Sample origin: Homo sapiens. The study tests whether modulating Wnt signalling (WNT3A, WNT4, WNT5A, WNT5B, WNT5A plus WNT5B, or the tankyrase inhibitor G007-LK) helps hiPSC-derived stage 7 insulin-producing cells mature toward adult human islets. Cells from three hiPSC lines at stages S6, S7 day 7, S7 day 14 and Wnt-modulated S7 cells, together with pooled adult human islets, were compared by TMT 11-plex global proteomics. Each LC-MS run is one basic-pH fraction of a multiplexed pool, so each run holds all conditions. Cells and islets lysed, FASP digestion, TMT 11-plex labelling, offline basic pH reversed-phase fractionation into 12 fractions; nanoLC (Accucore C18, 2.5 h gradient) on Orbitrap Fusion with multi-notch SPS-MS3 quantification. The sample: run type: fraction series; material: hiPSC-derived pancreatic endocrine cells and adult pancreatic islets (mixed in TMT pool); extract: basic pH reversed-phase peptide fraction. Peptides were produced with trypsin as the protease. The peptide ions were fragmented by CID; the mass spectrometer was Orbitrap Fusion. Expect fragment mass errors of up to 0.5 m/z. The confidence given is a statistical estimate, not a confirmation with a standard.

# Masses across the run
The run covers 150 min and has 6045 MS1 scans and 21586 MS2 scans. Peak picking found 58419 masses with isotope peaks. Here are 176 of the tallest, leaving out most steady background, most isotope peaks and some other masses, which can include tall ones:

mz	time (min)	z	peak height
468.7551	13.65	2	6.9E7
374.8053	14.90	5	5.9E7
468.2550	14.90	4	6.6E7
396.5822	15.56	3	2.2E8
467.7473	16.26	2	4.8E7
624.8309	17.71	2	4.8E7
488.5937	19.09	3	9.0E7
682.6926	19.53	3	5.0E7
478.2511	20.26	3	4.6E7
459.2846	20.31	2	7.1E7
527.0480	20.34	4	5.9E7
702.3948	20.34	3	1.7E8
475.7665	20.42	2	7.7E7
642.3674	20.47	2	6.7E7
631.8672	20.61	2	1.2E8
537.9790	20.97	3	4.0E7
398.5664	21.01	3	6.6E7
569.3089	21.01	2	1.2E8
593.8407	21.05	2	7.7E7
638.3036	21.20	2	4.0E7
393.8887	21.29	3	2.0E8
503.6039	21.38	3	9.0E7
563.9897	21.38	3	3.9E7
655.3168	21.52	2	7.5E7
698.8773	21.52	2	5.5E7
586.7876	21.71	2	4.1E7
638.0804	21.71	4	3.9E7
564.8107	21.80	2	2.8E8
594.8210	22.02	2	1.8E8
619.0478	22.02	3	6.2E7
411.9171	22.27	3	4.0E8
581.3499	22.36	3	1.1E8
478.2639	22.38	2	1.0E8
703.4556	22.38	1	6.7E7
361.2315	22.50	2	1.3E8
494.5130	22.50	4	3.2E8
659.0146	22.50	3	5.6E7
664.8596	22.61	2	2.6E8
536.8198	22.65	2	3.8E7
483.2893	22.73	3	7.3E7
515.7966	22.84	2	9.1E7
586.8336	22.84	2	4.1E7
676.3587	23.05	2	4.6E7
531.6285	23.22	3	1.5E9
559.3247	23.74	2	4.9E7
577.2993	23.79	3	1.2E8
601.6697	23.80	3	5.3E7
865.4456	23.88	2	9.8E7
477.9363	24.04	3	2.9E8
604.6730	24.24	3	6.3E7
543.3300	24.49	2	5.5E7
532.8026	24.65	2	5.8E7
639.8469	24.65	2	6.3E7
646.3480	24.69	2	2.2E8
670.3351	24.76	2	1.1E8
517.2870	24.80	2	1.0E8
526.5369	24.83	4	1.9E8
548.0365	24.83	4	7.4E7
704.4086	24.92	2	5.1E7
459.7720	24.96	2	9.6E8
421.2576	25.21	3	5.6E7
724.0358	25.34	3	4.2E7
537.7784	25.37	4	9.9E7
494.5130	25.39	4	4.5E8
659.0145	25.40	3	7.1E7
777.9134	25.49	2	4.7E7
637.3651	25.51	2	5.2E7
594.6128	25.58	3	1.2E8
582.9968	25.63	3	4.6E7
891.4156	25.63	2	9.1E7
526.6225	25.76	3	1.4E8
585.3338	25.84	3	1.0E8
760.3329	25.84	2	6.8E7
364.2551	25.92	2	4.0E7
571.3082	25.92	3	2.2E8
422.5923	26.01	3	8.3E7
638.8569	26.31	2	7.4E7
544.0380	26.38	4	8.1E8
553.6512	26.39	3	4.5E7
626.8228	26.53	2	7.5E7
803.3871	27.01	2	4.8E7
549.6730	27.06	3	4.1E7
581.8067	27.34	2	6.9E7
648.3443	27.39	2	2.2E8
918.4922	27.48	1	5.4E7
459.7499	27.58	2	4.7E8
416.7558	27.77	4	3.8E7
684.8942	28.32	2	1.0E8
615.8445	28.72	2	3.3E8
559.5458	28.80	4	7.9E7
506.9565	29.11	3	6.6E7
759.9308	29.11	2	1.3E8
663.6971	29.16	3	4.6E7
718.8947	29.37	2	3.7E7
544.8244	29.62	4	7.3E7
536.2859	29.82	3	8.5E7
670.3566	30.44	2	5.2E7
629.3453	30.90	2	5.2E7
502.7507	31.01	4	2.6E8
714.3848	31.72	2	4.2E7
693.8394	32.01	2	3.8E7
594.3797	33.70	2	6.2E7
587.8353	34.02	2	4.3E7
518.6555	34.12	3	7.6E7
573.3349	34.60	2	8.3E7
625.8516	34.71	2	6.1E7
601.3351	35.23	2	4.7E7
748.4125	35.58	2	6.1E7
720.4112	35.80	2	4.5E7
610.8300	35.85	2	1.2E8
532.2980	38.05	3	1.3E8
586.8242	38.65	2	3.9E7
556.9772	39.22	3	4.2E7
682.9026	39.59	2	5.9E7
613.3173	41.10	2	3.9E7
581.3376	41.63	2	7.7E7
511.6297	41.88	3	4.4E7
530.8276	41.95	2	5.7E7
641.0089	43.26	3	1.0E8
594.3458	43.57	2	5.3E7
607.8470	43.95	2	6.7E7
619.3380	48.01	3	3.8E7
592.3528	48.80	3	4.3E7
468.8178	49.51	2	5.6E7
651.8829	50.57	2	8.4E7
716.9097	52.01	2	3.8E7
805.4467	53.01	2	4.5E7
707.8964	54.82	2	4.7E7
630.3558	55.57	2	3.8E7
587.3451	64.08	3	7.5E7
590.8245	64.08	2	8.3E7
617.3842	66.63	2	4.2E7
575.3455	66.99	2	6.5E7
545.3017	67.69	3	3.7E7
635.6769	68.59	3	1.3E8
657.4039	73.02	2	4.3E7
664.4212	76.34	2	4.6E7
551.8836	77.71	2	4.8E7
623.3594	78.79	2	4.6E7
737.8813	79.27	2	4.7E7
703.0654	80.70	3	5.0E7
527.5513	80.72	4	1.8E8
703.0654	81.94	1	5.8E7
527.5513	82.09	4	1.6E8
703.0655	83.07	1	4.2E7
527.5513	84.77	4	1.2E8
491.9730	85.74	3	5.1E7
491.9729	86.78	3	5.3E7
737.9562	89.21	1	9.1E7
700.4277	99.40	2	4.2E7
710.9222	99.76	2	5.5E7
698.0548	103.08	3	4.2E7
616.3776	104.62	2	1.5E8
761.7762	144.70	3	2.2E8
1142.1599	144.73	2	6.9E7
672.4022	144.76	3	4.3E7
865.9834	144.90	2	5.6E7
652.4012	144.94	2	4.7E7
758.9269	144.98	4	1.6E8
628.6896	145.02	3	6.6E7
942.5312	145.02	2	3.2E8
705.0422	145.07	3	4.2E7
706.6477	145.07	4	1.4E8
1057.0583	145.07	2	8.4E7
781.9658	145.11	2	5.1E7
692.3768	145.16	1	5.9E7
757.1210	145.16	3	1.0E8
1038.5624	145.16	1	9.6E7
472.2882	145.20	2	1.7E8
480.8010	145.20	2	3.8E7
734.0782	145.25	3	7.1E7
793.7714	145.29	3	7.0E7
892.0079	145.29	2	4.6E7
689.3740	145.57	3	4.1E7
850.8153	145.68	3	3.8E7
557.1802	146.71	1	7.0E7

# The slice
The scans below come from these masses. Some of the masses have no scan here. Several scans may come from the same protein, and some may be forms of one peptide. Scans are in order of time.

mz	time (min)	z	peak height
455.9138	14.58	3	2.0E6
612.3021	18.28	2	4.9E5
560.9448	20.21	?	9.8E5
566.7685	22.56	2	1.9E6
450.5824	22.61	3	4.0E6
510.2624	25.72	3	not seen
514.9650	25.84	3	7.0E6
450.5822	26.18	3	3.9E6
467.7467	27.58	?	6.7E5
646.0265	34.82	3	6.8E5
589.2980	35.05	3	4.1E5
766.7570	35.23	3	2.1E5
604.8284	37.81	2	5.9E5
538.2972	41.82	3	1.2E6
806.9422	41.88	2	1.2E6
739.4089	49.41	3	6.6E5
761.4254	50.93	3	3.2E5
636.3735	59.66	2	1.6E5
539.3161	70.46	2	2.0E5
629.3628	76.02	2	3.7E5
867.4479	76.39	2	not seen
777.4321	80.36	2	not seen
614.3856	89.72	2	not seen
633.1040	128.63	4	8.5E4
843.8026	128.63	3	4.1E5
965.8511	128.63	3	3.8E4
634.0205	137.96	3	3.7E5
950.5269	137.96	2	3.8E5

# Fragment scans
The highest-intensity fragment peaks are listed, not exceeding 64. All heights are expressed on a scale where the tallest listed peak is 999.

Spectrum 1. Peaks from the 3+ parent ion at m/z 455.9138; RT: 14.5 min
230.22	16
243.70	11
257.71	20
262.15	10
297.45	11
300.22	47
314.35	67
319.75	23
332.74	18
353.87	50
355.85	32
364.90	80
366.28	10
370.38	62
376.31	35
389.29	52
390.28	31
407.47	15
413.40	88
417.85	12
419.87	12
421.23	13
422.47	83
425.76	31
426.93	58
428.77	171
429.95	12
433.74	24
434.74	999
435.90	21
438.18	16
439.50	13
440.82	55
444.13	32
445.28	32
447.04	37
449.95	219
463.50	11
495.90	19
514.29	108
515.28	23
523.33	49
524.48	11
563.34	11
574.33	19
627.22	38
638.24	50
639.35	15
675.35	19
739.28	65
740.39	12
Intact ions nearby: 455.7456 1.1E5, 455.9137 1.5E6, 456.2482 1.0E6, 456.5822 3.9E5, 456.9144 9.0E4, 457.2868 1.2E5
Peaks accounted for:
376.31	y1
523.33	y2
638.24	y3
739.28	y4
370.38	y4^2
426.93	y5^2
514.29	b2
627.22	b3
364.90	b4^2
422.47	b5^2
413.40	b5-18^2
449.95	precursor-18^3
515.28	b2 13C
524.48	y2 13C
639.35	y3 13C
740.39	y4 13C
Candidates:
* (tmt)-M(ox)HITDM(ox)K(tmt) 98%
From: NADH dehydrogenase [ubiquinone] 1 alpha subcomplex subunit 9, mitochondrial (NDUFA9, Q16795)

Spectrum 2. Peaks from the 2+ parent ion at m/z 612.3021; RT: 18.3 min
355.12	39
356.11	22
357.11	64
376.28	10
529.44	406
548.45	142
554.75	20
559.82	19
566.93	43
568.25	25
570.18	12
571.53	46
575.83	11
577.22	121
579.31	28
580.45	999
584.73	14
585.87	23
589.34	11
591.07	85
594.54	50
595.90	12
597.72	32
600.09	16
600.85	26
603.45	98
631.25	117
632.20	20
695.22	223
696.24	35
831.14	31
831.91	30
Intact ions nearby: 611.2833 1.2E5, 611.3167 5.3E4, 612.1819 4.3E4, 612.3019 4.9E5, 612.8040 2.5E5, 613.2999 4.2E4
Peaks accounted for:
695.22	y5
529.44	b3
603.45	precursor-18^2
696.24	y5 13C
Candidates:
* (tmt)-ALDPM(ox)M(ox)ER 60%
From: Serine/threonine-protein kinase 3 (STK3, Q13188), if the peptide is right

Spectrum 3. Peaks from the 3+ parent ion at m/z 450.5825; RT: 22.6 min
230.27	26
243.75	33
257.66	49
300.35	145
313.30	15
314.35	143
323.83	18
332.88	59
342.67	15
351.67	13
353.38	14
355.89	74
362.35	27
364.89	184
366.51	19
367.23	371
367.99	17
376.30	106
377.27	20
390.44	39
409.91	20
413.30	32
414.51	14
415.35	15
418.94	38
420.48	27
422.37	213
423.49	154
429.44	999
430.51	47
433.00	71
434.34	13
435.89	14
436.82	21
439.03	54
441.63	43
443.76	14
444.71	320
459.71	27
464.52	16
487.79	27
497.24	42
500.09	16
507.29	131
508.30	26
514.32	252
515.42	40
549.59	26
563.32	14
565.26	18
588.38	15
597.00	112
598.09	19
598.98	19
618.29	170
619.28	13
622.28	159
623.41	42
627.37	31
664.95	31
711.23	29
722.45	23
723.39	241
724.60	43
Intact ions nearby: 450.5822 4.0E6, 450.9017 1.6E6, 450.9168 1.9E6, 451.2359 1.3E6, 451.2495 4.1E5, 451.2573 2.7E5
Against scan 1, the neutral mass is about 15.99 Da lighter. Recurring here: that scan's b2, b3, b4^2, b5^2 and y1. Shifted by that mass, divided by the ion's charge: that scan's y2 to 507.29, y3 to 622.28, y4 to 723.39, y4^2 to 362.35, y5^2 to 418.94.
Peaks accounted for:
376.30	y1
507.29	y2
622.28	y3
723.39	y4
362.35	y4^2
418.94	y5^2
514.32	b2
257.66	b2^2
627.37	b3
314.35	b3^2
364.89	b4^2
422.37	b5^2
444.71	precursor-18^3
508.30	y2 13C
515.42	b2 13C
623.41	y3 13C
Candidates:
* (tmt)-M(ox)HITDMK(tmt) 99%
From: NADH dehydrogenase [ubiquinone] 1 alpha subcomplex subunit 9, mitochondrial (NDUFA9, Q16795)

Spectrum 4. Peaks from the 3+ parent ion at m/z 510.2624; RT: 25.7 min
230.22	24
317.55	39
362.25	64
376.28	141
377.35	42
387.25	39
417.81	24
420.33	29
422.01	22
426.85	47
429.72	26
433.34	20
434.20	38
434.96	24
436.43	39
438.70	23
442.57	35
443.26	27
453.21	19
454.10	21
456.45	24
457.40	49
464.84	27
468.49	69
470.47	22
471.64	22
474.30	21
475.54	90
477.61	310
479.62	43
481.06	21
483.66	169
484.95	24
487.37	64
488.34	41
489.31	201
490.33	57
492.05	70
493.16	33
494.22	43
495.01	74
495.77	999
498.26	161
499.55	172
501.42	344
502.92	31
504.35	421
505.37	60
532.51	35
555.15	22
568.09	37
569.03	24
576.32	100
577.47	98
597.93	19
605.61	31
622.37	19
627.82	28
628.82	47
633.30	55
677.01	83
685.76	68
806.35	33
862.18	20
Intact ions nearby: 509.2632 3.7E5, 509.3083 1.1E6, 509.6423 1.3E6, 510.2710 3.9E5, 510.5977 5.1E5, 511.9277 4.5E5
Peaks accounted for:
376.28	y1
576.32	y3
434.20	b2
806.35	b5
477.61	b6^2
504.35	precursor-18^3
377.35	y1 13C
Candidates:
* (tmt)-GFDQEM(ox)AEK(tmt) 99%
From: Thioredoxin reductase 3 (TXNRD3, Q86VQ6)

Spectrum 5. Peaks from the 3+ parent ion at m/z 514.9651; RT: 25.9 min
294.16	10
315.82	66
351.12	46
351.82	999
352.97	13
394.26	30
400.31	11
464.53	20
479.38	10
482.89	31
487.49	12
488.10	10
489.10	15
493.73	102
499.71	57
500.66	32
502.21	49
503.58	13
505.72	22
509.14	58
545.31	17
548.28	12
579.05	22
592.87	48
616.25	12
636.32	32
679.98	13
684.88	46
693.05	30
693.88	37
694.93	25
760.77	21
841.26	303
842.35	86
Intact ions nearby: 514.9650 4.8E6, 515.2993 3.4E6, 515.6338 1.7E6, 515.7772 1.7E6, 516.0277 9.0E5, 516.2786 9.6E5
Peaks accounted for:
545.31	y4
841.26	y7
351.82	b2^2
464.53	b4^2
592.87	b6^2
684.88	b8^2
509.14	precursor-18^3
842.35	y7 13C
Candidates:
* (tmt)-K(tmt)DPQAWPSR 99%
From: Necdin (NDN, Q99608)

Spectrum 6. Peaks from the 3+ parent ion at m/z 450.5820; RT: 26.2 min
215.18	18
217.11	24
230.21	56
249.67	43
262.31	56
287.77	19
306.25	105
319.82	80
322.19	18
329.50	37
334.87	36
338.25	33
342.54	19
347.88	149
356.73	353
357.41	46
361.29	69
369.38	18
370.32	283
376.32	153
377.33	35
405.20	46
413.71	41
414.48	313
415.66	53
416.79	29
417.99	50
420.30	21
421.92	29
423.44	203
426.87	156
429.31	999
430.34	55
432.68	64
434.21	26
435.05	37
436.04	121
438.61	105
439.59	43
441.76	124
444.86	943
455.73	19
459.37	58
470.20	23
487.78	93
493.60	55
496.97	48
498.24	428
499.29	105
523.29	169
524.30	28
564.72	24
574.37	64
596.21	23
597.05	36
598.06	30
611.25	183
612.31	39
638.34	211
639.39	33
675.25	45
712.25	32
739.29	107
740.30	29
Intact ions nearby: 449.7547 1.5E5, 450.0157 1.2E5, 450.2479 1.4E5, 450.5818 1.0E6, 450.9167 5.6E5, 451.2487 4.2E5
Compared with scan 1, the neutral mass is about 16.00 Da lighter. The peaks in common include that scan's y1, y2, y3, y4, y4^2 and y5^2. Shifted by that mass, divided by the ion's charge: that scan's b2 to 498.24, b3 to 611.25, b4^2 to 356.73, b5^2 to 414.48.
Peaks accounted for:
376.32	y1
523.29	y2
638.34	y3
319.82	y3^2
739.29	y4
370.32	y4^2
426.87	y5^2
498.24	b2
611.25	b3
306.25	b3^2
712.25	b4
356.73	b4^2
414.48	b5^2
487.78	b6^2
347.88	b4-18^2
444.86	precursor-18^3
377.33	y1 13C
499.29	b2 13C
524.30	y2 13C
612.31	b3 13C
639.39	y3 13C
740.30	y4 13C
Candidates:
* (tmt)-MHITDM(ox)K(tmt) 99%
From: NADH dehydrogenase [ubiquinone] 1 alpha subcomplex subunit 9, mitochondrial (NDUFA9, Q16795)

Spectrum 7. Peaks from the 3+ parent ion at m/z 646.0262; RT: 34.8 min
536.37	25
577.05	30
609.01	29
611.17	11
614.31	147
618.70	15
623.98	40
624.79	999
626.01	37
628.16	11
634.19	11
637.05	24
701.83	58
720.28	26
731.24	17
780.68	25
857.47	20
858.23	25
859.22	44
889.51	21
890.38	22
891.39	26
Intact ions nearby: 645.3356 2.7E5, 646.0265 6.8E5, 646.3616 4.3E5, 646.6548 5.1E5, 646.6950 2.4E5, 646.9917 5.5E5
Peaks accounted for:
536.37	y2
720.28	y4
859.22	b5
609.01	b6^2
Candidates:
* (tmt)-M(ox)VYYGK(tmt)PSC(cam)K(tmt) 90%
From: Polynucleotide 5'-hydroxyl-kinase NOL9 (NOL9, Q5SY16)

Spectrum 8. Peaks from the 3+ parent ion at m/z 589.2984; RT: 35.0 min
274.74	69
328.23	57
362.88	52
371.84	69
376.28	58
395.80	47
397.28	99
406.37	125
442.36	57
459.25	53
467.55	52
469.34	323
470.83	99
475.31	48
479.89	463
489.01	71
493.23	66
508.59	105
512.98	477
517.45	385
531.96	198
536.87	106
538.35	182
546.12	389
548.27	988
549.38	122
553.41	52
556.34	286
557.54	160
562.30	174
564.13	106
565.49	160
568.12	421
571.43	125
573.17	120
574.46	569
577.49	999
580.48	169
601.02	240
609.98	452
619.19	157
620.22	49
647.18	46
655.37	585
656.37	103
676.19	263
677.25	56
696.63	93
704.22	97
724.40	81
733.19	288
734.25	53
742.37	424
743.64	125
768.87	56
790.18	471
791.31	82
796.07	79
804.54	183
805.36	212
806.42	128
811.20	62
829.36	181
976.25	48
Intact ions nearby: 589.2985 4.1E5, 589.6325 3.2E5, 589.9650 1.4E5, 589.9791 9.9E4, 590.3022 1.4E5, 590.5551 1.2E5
Peaks accounted for:
548.27	y4
274.74	y4^2
619.19	y5
676.19	y6
733.19	y7
790.18	y8
395.80	y8^2
469.34	y9^2
512.98	y10^2
442.36	b2
655.37	b4
742.37	b5
829.36	b6
517.45	b8^2
546.12	b9^2
574.46	b10^2
609.98	b11^2
538.35	b3-18
724.40	b5-18
479.89	b7-18^2
536.87	b9-18^2
556.34	b3 or y11^2
549.38	y4 13C
620.22	y5 13C
656.37	b4 13C
677.25	y6 13C
734.25	y7 13C
791.31	y8 13C
Candidates:
* (tmt)-LVNVSSM(ox)GGGAPM(ox)ER 99%
From: 17-beta-hydroxysteroid dehydrogenase type 2 (HSD17B2, P37059)

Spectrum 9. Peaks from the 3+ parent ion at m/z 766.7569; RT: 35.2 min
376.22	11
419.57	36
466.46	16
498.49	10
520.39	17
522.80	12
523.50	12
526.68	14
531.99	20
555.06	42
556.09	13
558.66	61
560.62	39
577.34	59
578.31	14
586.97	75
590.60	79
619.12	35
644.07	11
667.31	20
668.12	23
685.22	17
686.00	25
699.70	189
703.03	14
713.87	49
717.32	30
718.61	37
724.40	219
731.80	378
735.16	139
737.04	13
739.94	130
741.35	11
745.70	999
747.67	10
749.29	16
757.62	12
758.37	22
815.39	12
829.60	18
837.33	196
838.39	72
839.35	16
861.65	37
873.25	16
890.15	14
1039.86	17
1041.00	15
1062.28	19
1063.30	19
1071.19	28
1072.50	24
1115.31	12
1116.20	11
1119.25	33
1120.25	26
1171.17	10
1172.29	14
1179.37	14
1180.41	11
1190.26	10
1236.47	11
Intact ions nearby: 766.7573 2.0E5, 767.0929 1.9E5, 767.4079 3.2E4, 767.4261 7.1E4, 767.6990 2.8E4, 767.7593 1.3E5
Peaks accounted for:
739.94	y5
837.33	y6
1119.25	y9
667.31	b8^2
731.80	b9^2
838.39	y6 13C
1120.25	y9 13C
Candidates:
* (tmt)-K(tmt)M(ox)NM(ox)LAGPQPYGGSK(tmt) 99%
From: 182 kDa tankyrase-1-binding protein (TNKS1BP1, Q9C0C2)

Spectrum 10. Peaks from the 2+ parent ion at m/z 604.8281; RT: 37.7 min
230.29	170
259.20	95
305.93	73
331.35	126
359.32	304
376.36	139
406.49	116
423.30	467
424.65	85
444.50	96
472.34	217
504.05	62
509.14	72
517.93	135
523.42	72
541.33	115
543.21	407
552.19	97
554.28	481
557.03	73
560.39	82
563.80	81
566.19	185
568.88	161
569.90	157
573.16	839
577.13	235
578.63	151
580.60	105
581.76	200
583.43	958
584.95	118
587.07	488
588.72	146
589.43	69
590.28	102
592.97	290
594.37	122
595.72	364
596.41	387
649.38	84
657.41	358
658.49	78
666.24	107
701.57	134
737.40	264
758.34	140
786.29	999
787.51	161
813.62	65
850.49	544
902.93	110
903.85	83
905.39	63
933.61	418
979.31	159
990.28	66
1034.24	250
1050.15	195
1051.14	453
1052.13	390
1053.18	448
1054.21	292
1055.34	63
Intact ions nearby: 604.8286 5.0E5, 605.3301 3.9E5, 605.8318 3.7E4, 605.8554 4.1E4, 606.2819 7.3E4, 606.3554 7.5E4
Peaks accounted for:
423.30	y3
552.19	y4
666.24	y5
737.40	y6
850.49	y7
359.32	b1
472.34	b2
657.41	b4
933.61	b6
259.20	y2-17
649.38	y5-17
331.35	a1
595.72	precursor-18^2
658.49	b4 13C
Candidates:
* (tmt)-ELANEFTR 99%
From: Receptor tyrosine-protein kinase erbB-3 (ERBB3, P21860)

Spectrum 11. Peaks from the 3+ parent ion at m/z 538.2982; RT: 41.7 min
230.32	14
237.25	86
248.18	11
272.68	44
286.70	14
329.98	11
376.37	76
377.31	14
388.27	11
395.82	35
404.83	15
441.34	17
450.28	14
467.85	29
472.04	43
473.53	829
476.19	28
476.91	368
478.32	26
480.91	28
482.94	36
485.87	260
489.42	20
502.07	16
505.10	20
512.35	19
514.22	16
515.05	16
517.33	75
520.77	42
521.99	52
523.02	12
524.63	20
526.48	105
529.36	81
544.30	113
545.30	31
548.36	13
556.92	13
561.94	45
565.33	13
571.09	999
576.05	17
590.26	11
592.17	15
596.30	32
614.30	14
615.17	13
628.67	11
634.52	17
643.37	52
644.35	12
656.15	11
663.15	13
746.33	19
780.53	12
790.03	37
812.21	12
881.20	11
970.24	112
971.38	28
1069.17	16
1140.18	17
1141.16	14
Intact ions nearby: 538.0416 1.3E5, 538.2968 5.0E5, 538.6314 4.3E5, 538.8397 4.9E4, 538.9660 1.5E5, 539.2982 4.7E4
Peaks accounted for:
376.37	y1
473.53	y2
237.25	y2^2
544.30	y3
272.68	y3^2
643.37	y4
478.32	b2
970.24	b7
485.87	b7^2
571.09	b9^2
476.91	b7-18^2
561.94	b9-18^2
526.48	b8-18^2 or y3-18
377.31	y1 13C
545.30	y3 13C
644.35	y4 13C
971.38	b7 13C
Candidates:
* (tmt)-TFSSC(cam)SAVAPK(tmt) 99%

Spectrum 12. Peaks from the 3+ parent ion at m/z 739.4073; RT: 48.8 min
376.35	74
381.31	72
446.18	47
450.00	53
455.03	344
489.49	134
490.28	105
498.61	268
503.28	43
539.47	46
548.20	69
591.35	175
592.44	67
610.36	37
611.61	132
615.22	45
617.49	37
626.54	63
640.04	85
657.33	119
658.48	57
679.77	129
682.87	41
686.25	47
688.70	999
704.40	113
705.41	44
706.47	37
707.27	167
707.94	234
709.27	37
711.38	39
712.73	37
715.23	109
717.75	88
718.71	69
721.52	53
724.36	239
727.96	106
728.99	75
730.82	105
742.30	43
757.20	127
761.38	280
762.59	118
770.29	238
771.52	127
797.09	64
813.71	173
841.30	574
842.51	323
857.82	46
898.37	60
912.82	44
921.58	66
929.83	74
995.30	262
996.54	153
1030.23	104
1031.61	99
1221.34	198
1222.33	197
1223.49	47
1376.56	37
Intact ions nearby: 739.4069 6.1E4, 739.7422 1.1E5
Peaks accounted for:
591.35	y3
704.40	y4
761.38	y5
381.31	y5^2
898.37	y6
640.04	y10^2
688.70	y11^2
724.36	y12^2
446.18	b2
503.28	b3
657.33	b5
770.29	b6
841.30	b7
757.20	b14^2
813.71	b15^2
686.25	y4-18
742.30	a6
498.61	b9^2 or y7^2
611.61	y9^2 or b11^2
995.30	b9 or y7
1221.34	b11 or y9
592.44	y3 13C
658.48	b5 13C
705.41	y4 13C
Candidates:
* (tmt)-ESGPGIAPGPEPHGLTNK(tmt) 99%
From: Receptor tyrosine-protein kinase erbB-3 (ERBB3, P21860)

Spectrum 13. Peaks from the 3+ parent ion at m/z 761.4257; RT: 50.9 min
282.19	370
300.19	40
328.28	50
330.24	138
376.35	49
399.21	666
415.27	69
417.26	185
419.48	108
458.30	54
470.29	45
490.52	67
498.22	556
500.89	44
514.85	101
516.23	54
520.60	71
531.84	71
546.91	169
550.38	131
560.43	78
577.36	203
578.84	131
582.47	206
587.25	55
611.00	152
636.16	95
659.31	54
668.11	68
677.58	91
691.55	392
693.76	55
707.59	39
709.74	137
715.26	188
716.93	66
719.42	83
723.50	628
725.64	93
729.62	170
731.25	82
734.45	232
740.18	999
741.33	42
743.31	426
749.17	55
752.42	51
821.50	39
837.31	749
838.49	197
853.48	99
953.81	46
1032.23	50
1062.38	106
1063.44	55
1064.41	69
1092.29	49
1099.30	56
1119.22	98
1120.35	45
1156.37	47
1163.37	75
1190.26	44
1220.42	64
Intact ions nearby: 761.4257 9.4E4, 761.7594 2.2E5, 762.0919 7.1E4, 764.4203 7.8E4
Compared with scan 9, the neutral mass is about 15.99 Da lighter. Recurring here: that scan's y5, y6 and y9. Shifted by that mass, divided by the ion's charge: scan 9's b8^2 to 659.31, b9^2 to 723.50.
Peaks accounted for:
577.36	y4
740.18	y5
837.31	y6
419.48	y6^2
1062.38	y8
531.84	y8^2
1119.22	y9
725.64	y12^2
587.25	b1
1092.29	b5
546.91	b5^2
1163.37	b6
582.47	b6^2
1220.42	b7
611.00	b7^2
659.31	b8^2
723.50	b9^2
853.48	b11^2
953.81	b14^2
741.33	y5 13C
838.49	y6 13C
1063.44	y8 13C
1120.35	y9 13C
Candidates:
* (tmt)-K(tmt)MNM(ox)LAGPQPYGGSK(tmt) 55%
* (tmt)-K(tmt)M(ox)NMLAGPQPYGGSK(tmt) 40%
From: 182 kDa tankyrase-1-binding protein (TNKS1BP1, Q9C0C2)

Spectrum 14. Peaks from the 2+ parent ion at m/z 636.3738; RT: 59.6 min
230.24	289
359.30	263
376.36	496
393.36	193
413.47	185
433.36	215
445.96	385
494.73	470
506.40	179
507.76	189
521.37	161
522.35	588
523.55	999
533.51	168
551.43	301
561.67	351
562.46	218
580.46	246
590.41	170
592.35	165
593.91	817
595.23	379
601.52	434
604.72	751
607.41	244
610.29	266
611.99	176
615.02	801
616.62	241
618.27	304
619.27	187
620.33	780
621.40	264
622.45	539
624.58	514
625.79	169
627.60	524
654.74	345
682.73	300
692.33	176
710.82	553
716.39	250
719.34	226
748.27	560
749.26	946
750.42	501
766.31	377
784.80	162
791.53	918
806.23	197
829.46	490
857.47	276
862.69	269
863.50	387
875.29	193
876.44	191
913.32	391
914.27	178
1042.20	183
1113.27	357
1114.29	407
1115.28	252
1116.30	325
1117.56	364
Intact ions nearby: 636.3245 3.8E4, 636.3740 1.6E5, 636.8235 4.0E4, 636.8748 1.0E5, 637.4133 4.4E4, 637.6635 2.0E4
Peaks accounted for:
376.36	y1
523.55	y2
580.46	y3
913.32	y6
359.30	b1
522.35	b2
692.33	b4
749.26	b5
506.40	y2-17
607.41	a3
627.60	precursor-18^2
914.27	y6 13C
Candidates:
* (tmt)-EYIGGFK(tmt) 90%
From: Endonuclease/exonuclease/phosphatase family domain-containing protein 1 (EEPD1, Q7L9B9)

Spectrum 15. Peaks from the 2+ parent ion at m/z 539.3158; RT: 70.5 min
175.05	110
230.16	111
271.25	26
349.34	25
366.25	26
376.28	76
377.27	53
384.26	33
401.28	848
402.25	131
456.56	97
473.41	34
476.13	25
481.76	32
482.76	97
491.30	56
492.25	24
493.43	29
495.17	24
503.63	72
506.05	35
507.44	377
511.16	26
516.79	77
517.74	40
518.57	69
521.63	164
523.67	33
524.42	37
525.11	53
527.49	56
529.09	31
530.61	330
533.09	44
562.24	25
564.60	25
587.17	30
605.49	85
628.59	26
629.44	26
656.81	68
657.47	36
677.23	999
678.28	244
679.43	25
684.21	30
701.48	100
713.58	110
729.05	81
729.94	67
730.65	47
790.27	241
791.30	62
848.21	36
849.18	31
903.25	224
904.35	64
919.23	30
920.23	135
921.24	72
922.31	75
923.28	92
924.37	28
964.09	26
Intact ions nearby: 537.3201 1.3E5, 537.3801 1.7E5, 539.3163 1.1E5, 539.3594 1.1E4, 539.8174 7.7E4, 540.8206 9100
Peaks accounted for:
175.05	y1
401.28	y3
587.17	y5
701.48	y6
491.30	b2
562.24	b3
677.23	b4
790.27	b5
903.25	b6
384.26	y3-17
530.61	precursor-18^2
402.25	y3 13C
492.25	b2 13C
678.28	b4 13C
791.30	b5 13C
904.35	b6 13C
Candidates:
* (tmt)-FNADLLR 99%
From: BMP/retinoic acid-inducible neural-specific protein 1 (BRINP1, O60477)

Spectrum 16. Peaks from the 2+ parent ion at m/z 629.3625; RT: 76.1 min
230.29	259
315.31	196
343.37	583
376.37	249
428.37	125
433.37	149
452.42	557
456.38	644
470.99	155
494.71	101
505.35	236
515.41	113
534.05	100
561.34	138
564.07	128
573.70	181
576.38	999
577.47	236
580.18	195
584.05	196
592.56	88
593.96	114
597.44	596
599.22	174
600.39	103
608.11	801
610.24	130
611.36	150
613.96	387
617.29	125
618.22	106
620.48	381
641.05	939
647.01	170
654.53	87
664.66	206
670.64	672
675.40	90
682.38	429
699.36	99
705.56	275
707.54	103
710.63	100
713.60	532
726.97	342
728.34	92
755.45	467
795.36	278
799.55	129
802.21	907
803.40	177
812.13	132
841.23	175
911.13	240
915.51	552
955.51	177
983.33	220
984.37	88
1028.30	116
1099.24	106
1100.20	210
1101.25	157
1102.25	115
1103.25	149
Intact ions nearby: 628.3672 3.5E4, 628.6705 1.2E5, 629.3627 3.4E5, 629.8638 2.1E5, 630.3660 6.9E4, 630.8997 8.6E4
Peaks accounted for:
576.38	y4
705.56	y5
802.21	y6
915.51	y7
343.37	b1
456.38	b2
682.38	b4
795.36	b5
955.51	b6
315.31	a1
428.37	a2
620.48	precursor-18^2
577.47	y4 13C
803.40	y6 13C
Candidates:
* (tmt)-LLPELC(cam)QR 99%
From: BLOC-2 complex member HPS3 (HPS3, Q969F9)

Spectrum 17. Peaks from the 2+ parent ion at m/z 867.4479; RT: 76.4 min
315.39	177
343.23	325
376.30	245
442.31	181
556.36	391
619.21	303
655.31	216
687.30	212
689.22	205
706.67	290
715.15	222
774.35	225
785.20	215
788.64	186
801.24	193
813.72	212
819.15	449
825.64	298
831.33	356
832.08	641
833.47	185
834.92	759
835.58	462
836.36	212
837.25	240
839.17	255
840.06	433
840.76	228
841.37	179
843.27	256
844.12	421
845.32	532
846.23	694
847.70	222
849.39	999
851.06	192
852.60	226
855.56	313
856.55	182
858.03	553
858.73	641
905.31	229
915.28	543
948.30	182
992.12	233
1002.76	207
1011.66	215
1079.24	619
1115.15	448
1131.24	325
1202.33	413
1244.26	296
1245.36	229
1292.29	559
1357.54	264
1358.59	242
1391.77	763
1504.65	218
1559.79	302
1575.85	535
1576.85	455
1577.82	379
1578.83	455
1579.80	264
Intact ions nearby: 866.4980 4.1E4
Peaks accounted for:
774.35	y8
905.31	y9
992.12	y10
1079.24	y11
1292.29	y13
343.23	b1
442.31	b2
556.36	b3
655.31	b4
1131.24	b10
1202.33	b11
1559.79	b14
687.30	y14-18^2
801.24	a6
858.03	precursor-18^2
Candidates:
* (tmt)-LVNVSSMGGGAPMER 99%
From: 17-beta-hydroxysteroid dehydrogenase type 2 (HSD17B2, P37059)

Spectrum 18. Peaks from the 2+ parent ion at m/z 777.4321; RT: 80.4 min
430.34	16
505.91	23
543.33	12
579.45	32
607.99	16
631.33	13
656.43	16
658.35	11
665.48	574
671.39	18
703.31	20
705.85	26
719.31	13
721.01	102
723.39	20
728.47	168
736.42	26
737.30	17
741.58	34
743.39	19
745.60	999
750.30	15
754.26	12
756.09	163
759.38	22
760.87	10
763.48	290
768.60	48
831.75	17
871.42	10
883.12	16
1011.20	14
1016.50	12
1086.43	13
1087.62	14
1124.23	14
Peaks accounted for:
505.91	y8^2
Candidates:
* (tmt)-TVIQSLTM(ox)YPR 90%
From: Symplekin (SYMPK, Q92797)

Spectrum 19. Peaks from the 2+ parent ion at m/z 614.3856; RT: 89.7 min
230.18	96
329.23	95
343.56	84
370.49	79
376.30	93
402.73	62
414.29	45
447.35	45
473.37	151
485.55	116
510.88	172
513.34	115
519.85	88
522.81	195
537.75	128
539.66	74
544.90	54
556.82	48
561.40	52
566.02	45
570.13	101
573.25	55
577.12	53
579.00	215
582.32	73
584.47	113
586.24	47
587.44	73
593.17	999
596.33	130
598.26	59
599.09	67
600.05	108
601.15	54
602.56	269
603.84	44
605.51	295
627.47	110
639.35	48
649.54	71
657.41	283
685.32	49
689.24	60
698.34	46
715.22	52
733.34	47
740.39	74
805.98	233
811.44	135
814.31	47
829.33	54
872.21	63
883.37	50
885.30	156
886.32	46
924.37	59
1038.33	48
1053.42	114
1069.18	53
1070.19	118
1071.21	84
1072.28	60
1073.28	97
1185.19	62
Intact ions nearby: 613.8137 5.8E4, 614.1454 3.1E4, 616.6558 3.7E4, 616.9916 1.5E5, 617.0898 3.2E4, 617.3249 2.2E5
Peaks accounted for:
715.22	y6
814.31	y7
885.30	y8
414.29	b2
513.34	b3
627.47	b4
740.39	b5
811.44	b6
924.37	b7
1053.42	b8
698.34	y6-17
605.51	precursor-18^2
886.32	y8 13C
Candidates:
* (tmt)-IAVNIALER 99%
From: 3'-5' RNA helicase YTHDC2 (YTHDC2, Q9H6S0)

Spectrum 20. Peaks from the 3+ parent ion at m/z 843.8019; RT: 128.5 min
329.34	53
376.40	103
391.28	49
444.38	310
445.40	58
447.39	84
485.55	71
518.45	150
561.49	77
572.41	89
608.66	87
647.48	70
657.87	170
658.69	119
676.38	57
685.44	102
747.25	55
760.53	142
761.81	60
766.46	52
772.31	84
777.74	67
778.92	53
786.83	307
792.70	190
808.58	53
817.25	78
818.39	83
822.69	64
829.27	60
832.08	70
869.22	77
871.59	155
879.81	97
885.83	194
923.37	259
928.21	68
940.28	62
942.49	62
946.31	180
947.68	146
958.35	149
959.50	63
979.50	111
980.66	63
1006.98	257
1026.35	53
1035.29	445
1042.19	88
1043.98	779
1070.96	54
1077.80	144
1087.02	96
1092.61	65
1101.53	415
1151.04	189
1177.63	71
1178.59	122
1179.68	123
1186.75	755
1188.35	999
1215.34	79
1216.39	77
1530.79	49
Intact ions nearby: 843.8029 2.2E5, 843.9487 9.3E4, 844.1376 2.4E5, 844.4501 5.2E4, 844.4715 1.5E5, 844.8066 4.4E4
Peaks accounted for:
376.40	y1
447.39	y2
518.45	y3
647.48	y4
760.53	y5
786.83	y12^2
879.81	y14^2
923.37	y15^2
979.50	y16^2
1043.98	y17^2
1101.53	y18^2
329.34	b1
444.38	b2
572.41	b3
685.44	b4
772.31	b5
958.35	b7
792.70	b12^2
885.83	b14^2
1006.98	b16^2
1042.19	b17^2
1077.80	b18^2
871.59	y6-18
608.66	y9^2 or b9^2
657.87	b10^2 or y10^2
959.50	b7 13C
Candidates:
* (tmt)-VDQLSGEQEVLRGELEAAK(tmt) 99%
From: C-Jun-amino-terminal kinase-interacting protein 3 (MAPK8IP3, Q9UPT6)

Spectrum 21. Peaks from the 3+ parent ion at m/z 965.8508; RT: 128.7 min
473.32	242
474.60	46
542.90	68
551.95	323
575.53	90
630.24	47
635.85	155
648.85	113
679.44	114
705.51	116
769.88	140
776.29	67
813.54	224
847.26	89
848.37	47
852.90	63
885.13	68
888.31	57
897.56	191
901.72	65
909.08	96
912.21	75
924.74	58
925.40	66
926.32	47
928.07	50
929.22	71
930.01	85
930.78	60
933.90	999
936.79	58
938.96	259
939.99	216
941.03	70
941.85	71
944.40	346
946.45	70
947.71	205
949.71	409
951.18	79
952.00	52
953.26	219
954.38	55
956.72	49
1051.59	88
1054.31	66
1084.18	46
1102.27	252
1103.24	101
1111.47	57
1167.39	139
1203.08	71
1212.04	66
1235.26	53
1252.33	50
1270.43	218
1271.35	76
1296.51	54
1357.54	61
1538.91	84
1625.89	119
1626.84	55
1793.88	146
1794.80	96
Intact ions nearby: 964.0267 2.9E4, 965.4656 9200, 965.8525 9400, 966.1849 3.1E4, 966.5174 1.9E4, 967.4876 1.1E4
Peaks accounted for:
473.32	y2
776.29	y5
847.26	y6
474.60	y7^2
1102.27	y9
551.95	y9^2
1270.43	y11
635.85	y11^2
1357.54	y12
679.44	y12^2
953.26	b7
1054.31	b8
1167.39	b9
1296.51	b10
648.85	b10^2
705.51	b11^2
769.88	b12^2
813.54	b13^2
1793.88	b15
897.56	b15^2
1212.04	b22^2
852.90	b14-18^2
888.31	b15-18^2
936.79	b16-18^2
1051.59	b19-18^2
1203.08	b22-18^2
925.40	a7
848.37	y6 13C
954.38	b7 13C
1103.24	y9 13C
1271.35	y11 13C
1794.80	b15 13C
Candidates:
* (tmt)-IQNDGPVTIELESPAPGTATSDPK(tmt) 90%
From: D-aminoacyl-tRNA deacylase 1 (DTD1, Q8TEA8)

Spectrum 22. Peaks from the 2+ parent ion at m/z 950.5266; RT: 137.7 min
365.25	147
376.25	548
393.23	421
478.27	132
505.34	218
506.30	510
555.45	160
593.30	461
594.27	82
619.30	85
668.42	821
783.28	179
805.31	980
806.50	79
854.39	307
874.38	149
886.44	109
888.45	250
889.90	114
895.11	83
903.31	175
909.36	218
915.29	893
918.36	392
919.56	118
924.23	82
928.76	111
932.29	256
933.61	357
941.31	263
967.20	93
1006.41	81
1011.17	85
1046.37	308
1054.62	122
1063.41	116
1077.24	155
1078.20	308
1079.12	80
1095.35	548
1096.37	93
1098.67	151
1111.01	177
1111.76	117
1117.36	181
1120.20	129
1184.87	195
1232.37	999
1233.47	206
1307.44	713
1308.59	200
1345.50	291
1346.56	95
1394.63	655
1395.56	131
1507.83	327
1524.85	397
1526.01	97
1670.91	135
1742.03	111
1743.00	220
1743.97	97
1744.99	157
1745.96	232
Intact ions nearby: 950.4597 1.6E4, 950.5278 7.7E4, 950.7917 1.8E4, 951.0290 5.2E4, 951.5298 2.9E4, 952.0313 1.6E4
Peaks accounted for:
376.25	y1
505.34	y2
668.42	y3
854.39	y5
1054.62	y7
933.61	b6
1046.37	b7
1524.85	b11
941.31	precursor-18^2
1526.01	b11 13C
Candidates:
* (tmt)-FNELISLGEYEK(tmt) 95%
From: Clathrin heavy chain linker domain-containing protein 1 (CLHC1, Q8NHS4)

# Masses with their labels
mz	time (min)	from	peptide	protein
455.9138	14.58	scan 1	(tmt)-M(ox)HITDM(ox)K(tmt)	NDUFA9
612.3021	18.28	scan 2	(tmt)-ALDPM(ox)M(ox)ER (uncertain)	STK3, if the peptide is right
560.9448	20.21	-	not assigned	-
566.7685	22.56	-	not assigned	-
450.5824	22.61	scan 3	(tmt)-M(ox)HITDMK(tmt)	NDUFA9
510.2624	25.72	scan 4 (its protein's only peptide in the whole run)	(tmt)-GFDQEM(ox)AEK(tmt)	TXNRD3 (rests on one peptide)
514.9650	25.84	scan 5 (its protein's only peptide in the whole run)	(tmt)-K(tmt)DPQAWPSR	NDN (rests on one peptide)
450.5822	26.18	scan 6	(tmt)-MHITDM(ox)K(tmt)	NDUFA9
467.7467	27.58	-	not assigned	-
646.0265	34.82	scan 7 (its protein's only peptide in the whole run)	(tmt)-M(ox)VYYGK(tmt)PSC(cam)K(tmt)	NOL9 (rests on one peptide)
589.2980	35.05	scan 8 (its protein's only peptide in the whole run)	(tmt)-LVNVSSM(ox)GGGAPM(ox)ER	HSD17B2 (rests on one peptide)
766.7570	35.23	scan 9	(tmt)-K(tmt)M(ox)NM(ox)LAGPQPYGGSK(tmt)	TNKS1BP1
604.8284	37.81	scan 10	(tmt)-ELANEFTR	ERBB3
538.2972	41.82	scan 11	(tmt)-TFSSC(cam)SAVAPK(tmt)	-
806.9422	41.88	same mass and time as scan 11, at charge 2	(tmt)-TFSSC(cam)SAVAPK(tmt)	-
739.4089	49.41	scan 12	(tmt)-ESGPGIAPGPEPHGLTNK(tmt)	ERBB3
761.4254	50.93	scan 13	(tmt)-K(tmt)MNM(ox)LAGPQPYGGSK(tmt) (site uncertain)	TNKS1BP1
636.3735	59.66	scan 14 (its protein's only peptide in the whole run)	(tmt)-EYIGGFK(tmt)	EEPD1 (rests on one peptide)
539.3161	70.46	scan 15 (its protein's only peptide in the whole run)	(tmt)-FNADLLR	BRINP1 (rests on one peptide)
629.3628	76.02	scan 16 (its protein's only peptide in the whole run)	(tmt)-LLPELC(cam)QR	HPS3 (rests on one peptide)
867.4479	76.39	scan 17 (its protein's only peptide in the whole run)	(tmt)-LVNVSSMGGGAPMER	HSD17B2 (rests on one peptide)
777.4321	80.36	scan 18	(tmt)-TVIQSLTM(ox)YPR	SYMPK
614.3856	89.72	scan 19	(tmt)-IAVNIALER	YTHDC2
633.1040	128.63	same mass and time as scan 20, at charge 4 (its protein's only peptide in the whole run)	(tmt)-VDQLSGEQEVLRGELEAAK(tmt)	MAPK8IP3 (rests on one peptide)
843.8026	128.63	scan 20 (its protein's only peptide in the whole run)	(tmt)-VDQLSGEQEVLRGELEAAK(tmt)	MAPK8IP3 (rests on one peptide)
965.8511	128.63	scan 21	(tmt)-IQNDGPVTIELESPAPGTATSDPK(tmt)	DTD1
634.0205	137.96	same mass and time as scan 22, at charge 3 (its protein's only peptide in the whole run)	(tmt)-FNELISLGEYEK(tmt)	CLHC1 (rests on one peptide)
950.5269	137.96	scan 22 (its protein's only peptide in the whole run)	(tmt)-FNELISLGEYEK(tmt)	CLHC1 (rests on one peptide)

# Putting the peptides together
- Scans 10 and 12: 2 peptides of Receptor tyrosine-protein kinase erbB-3 (ERBB3, P21860). These scans cover residues 960-967 and 981-998 of its 1342 residues.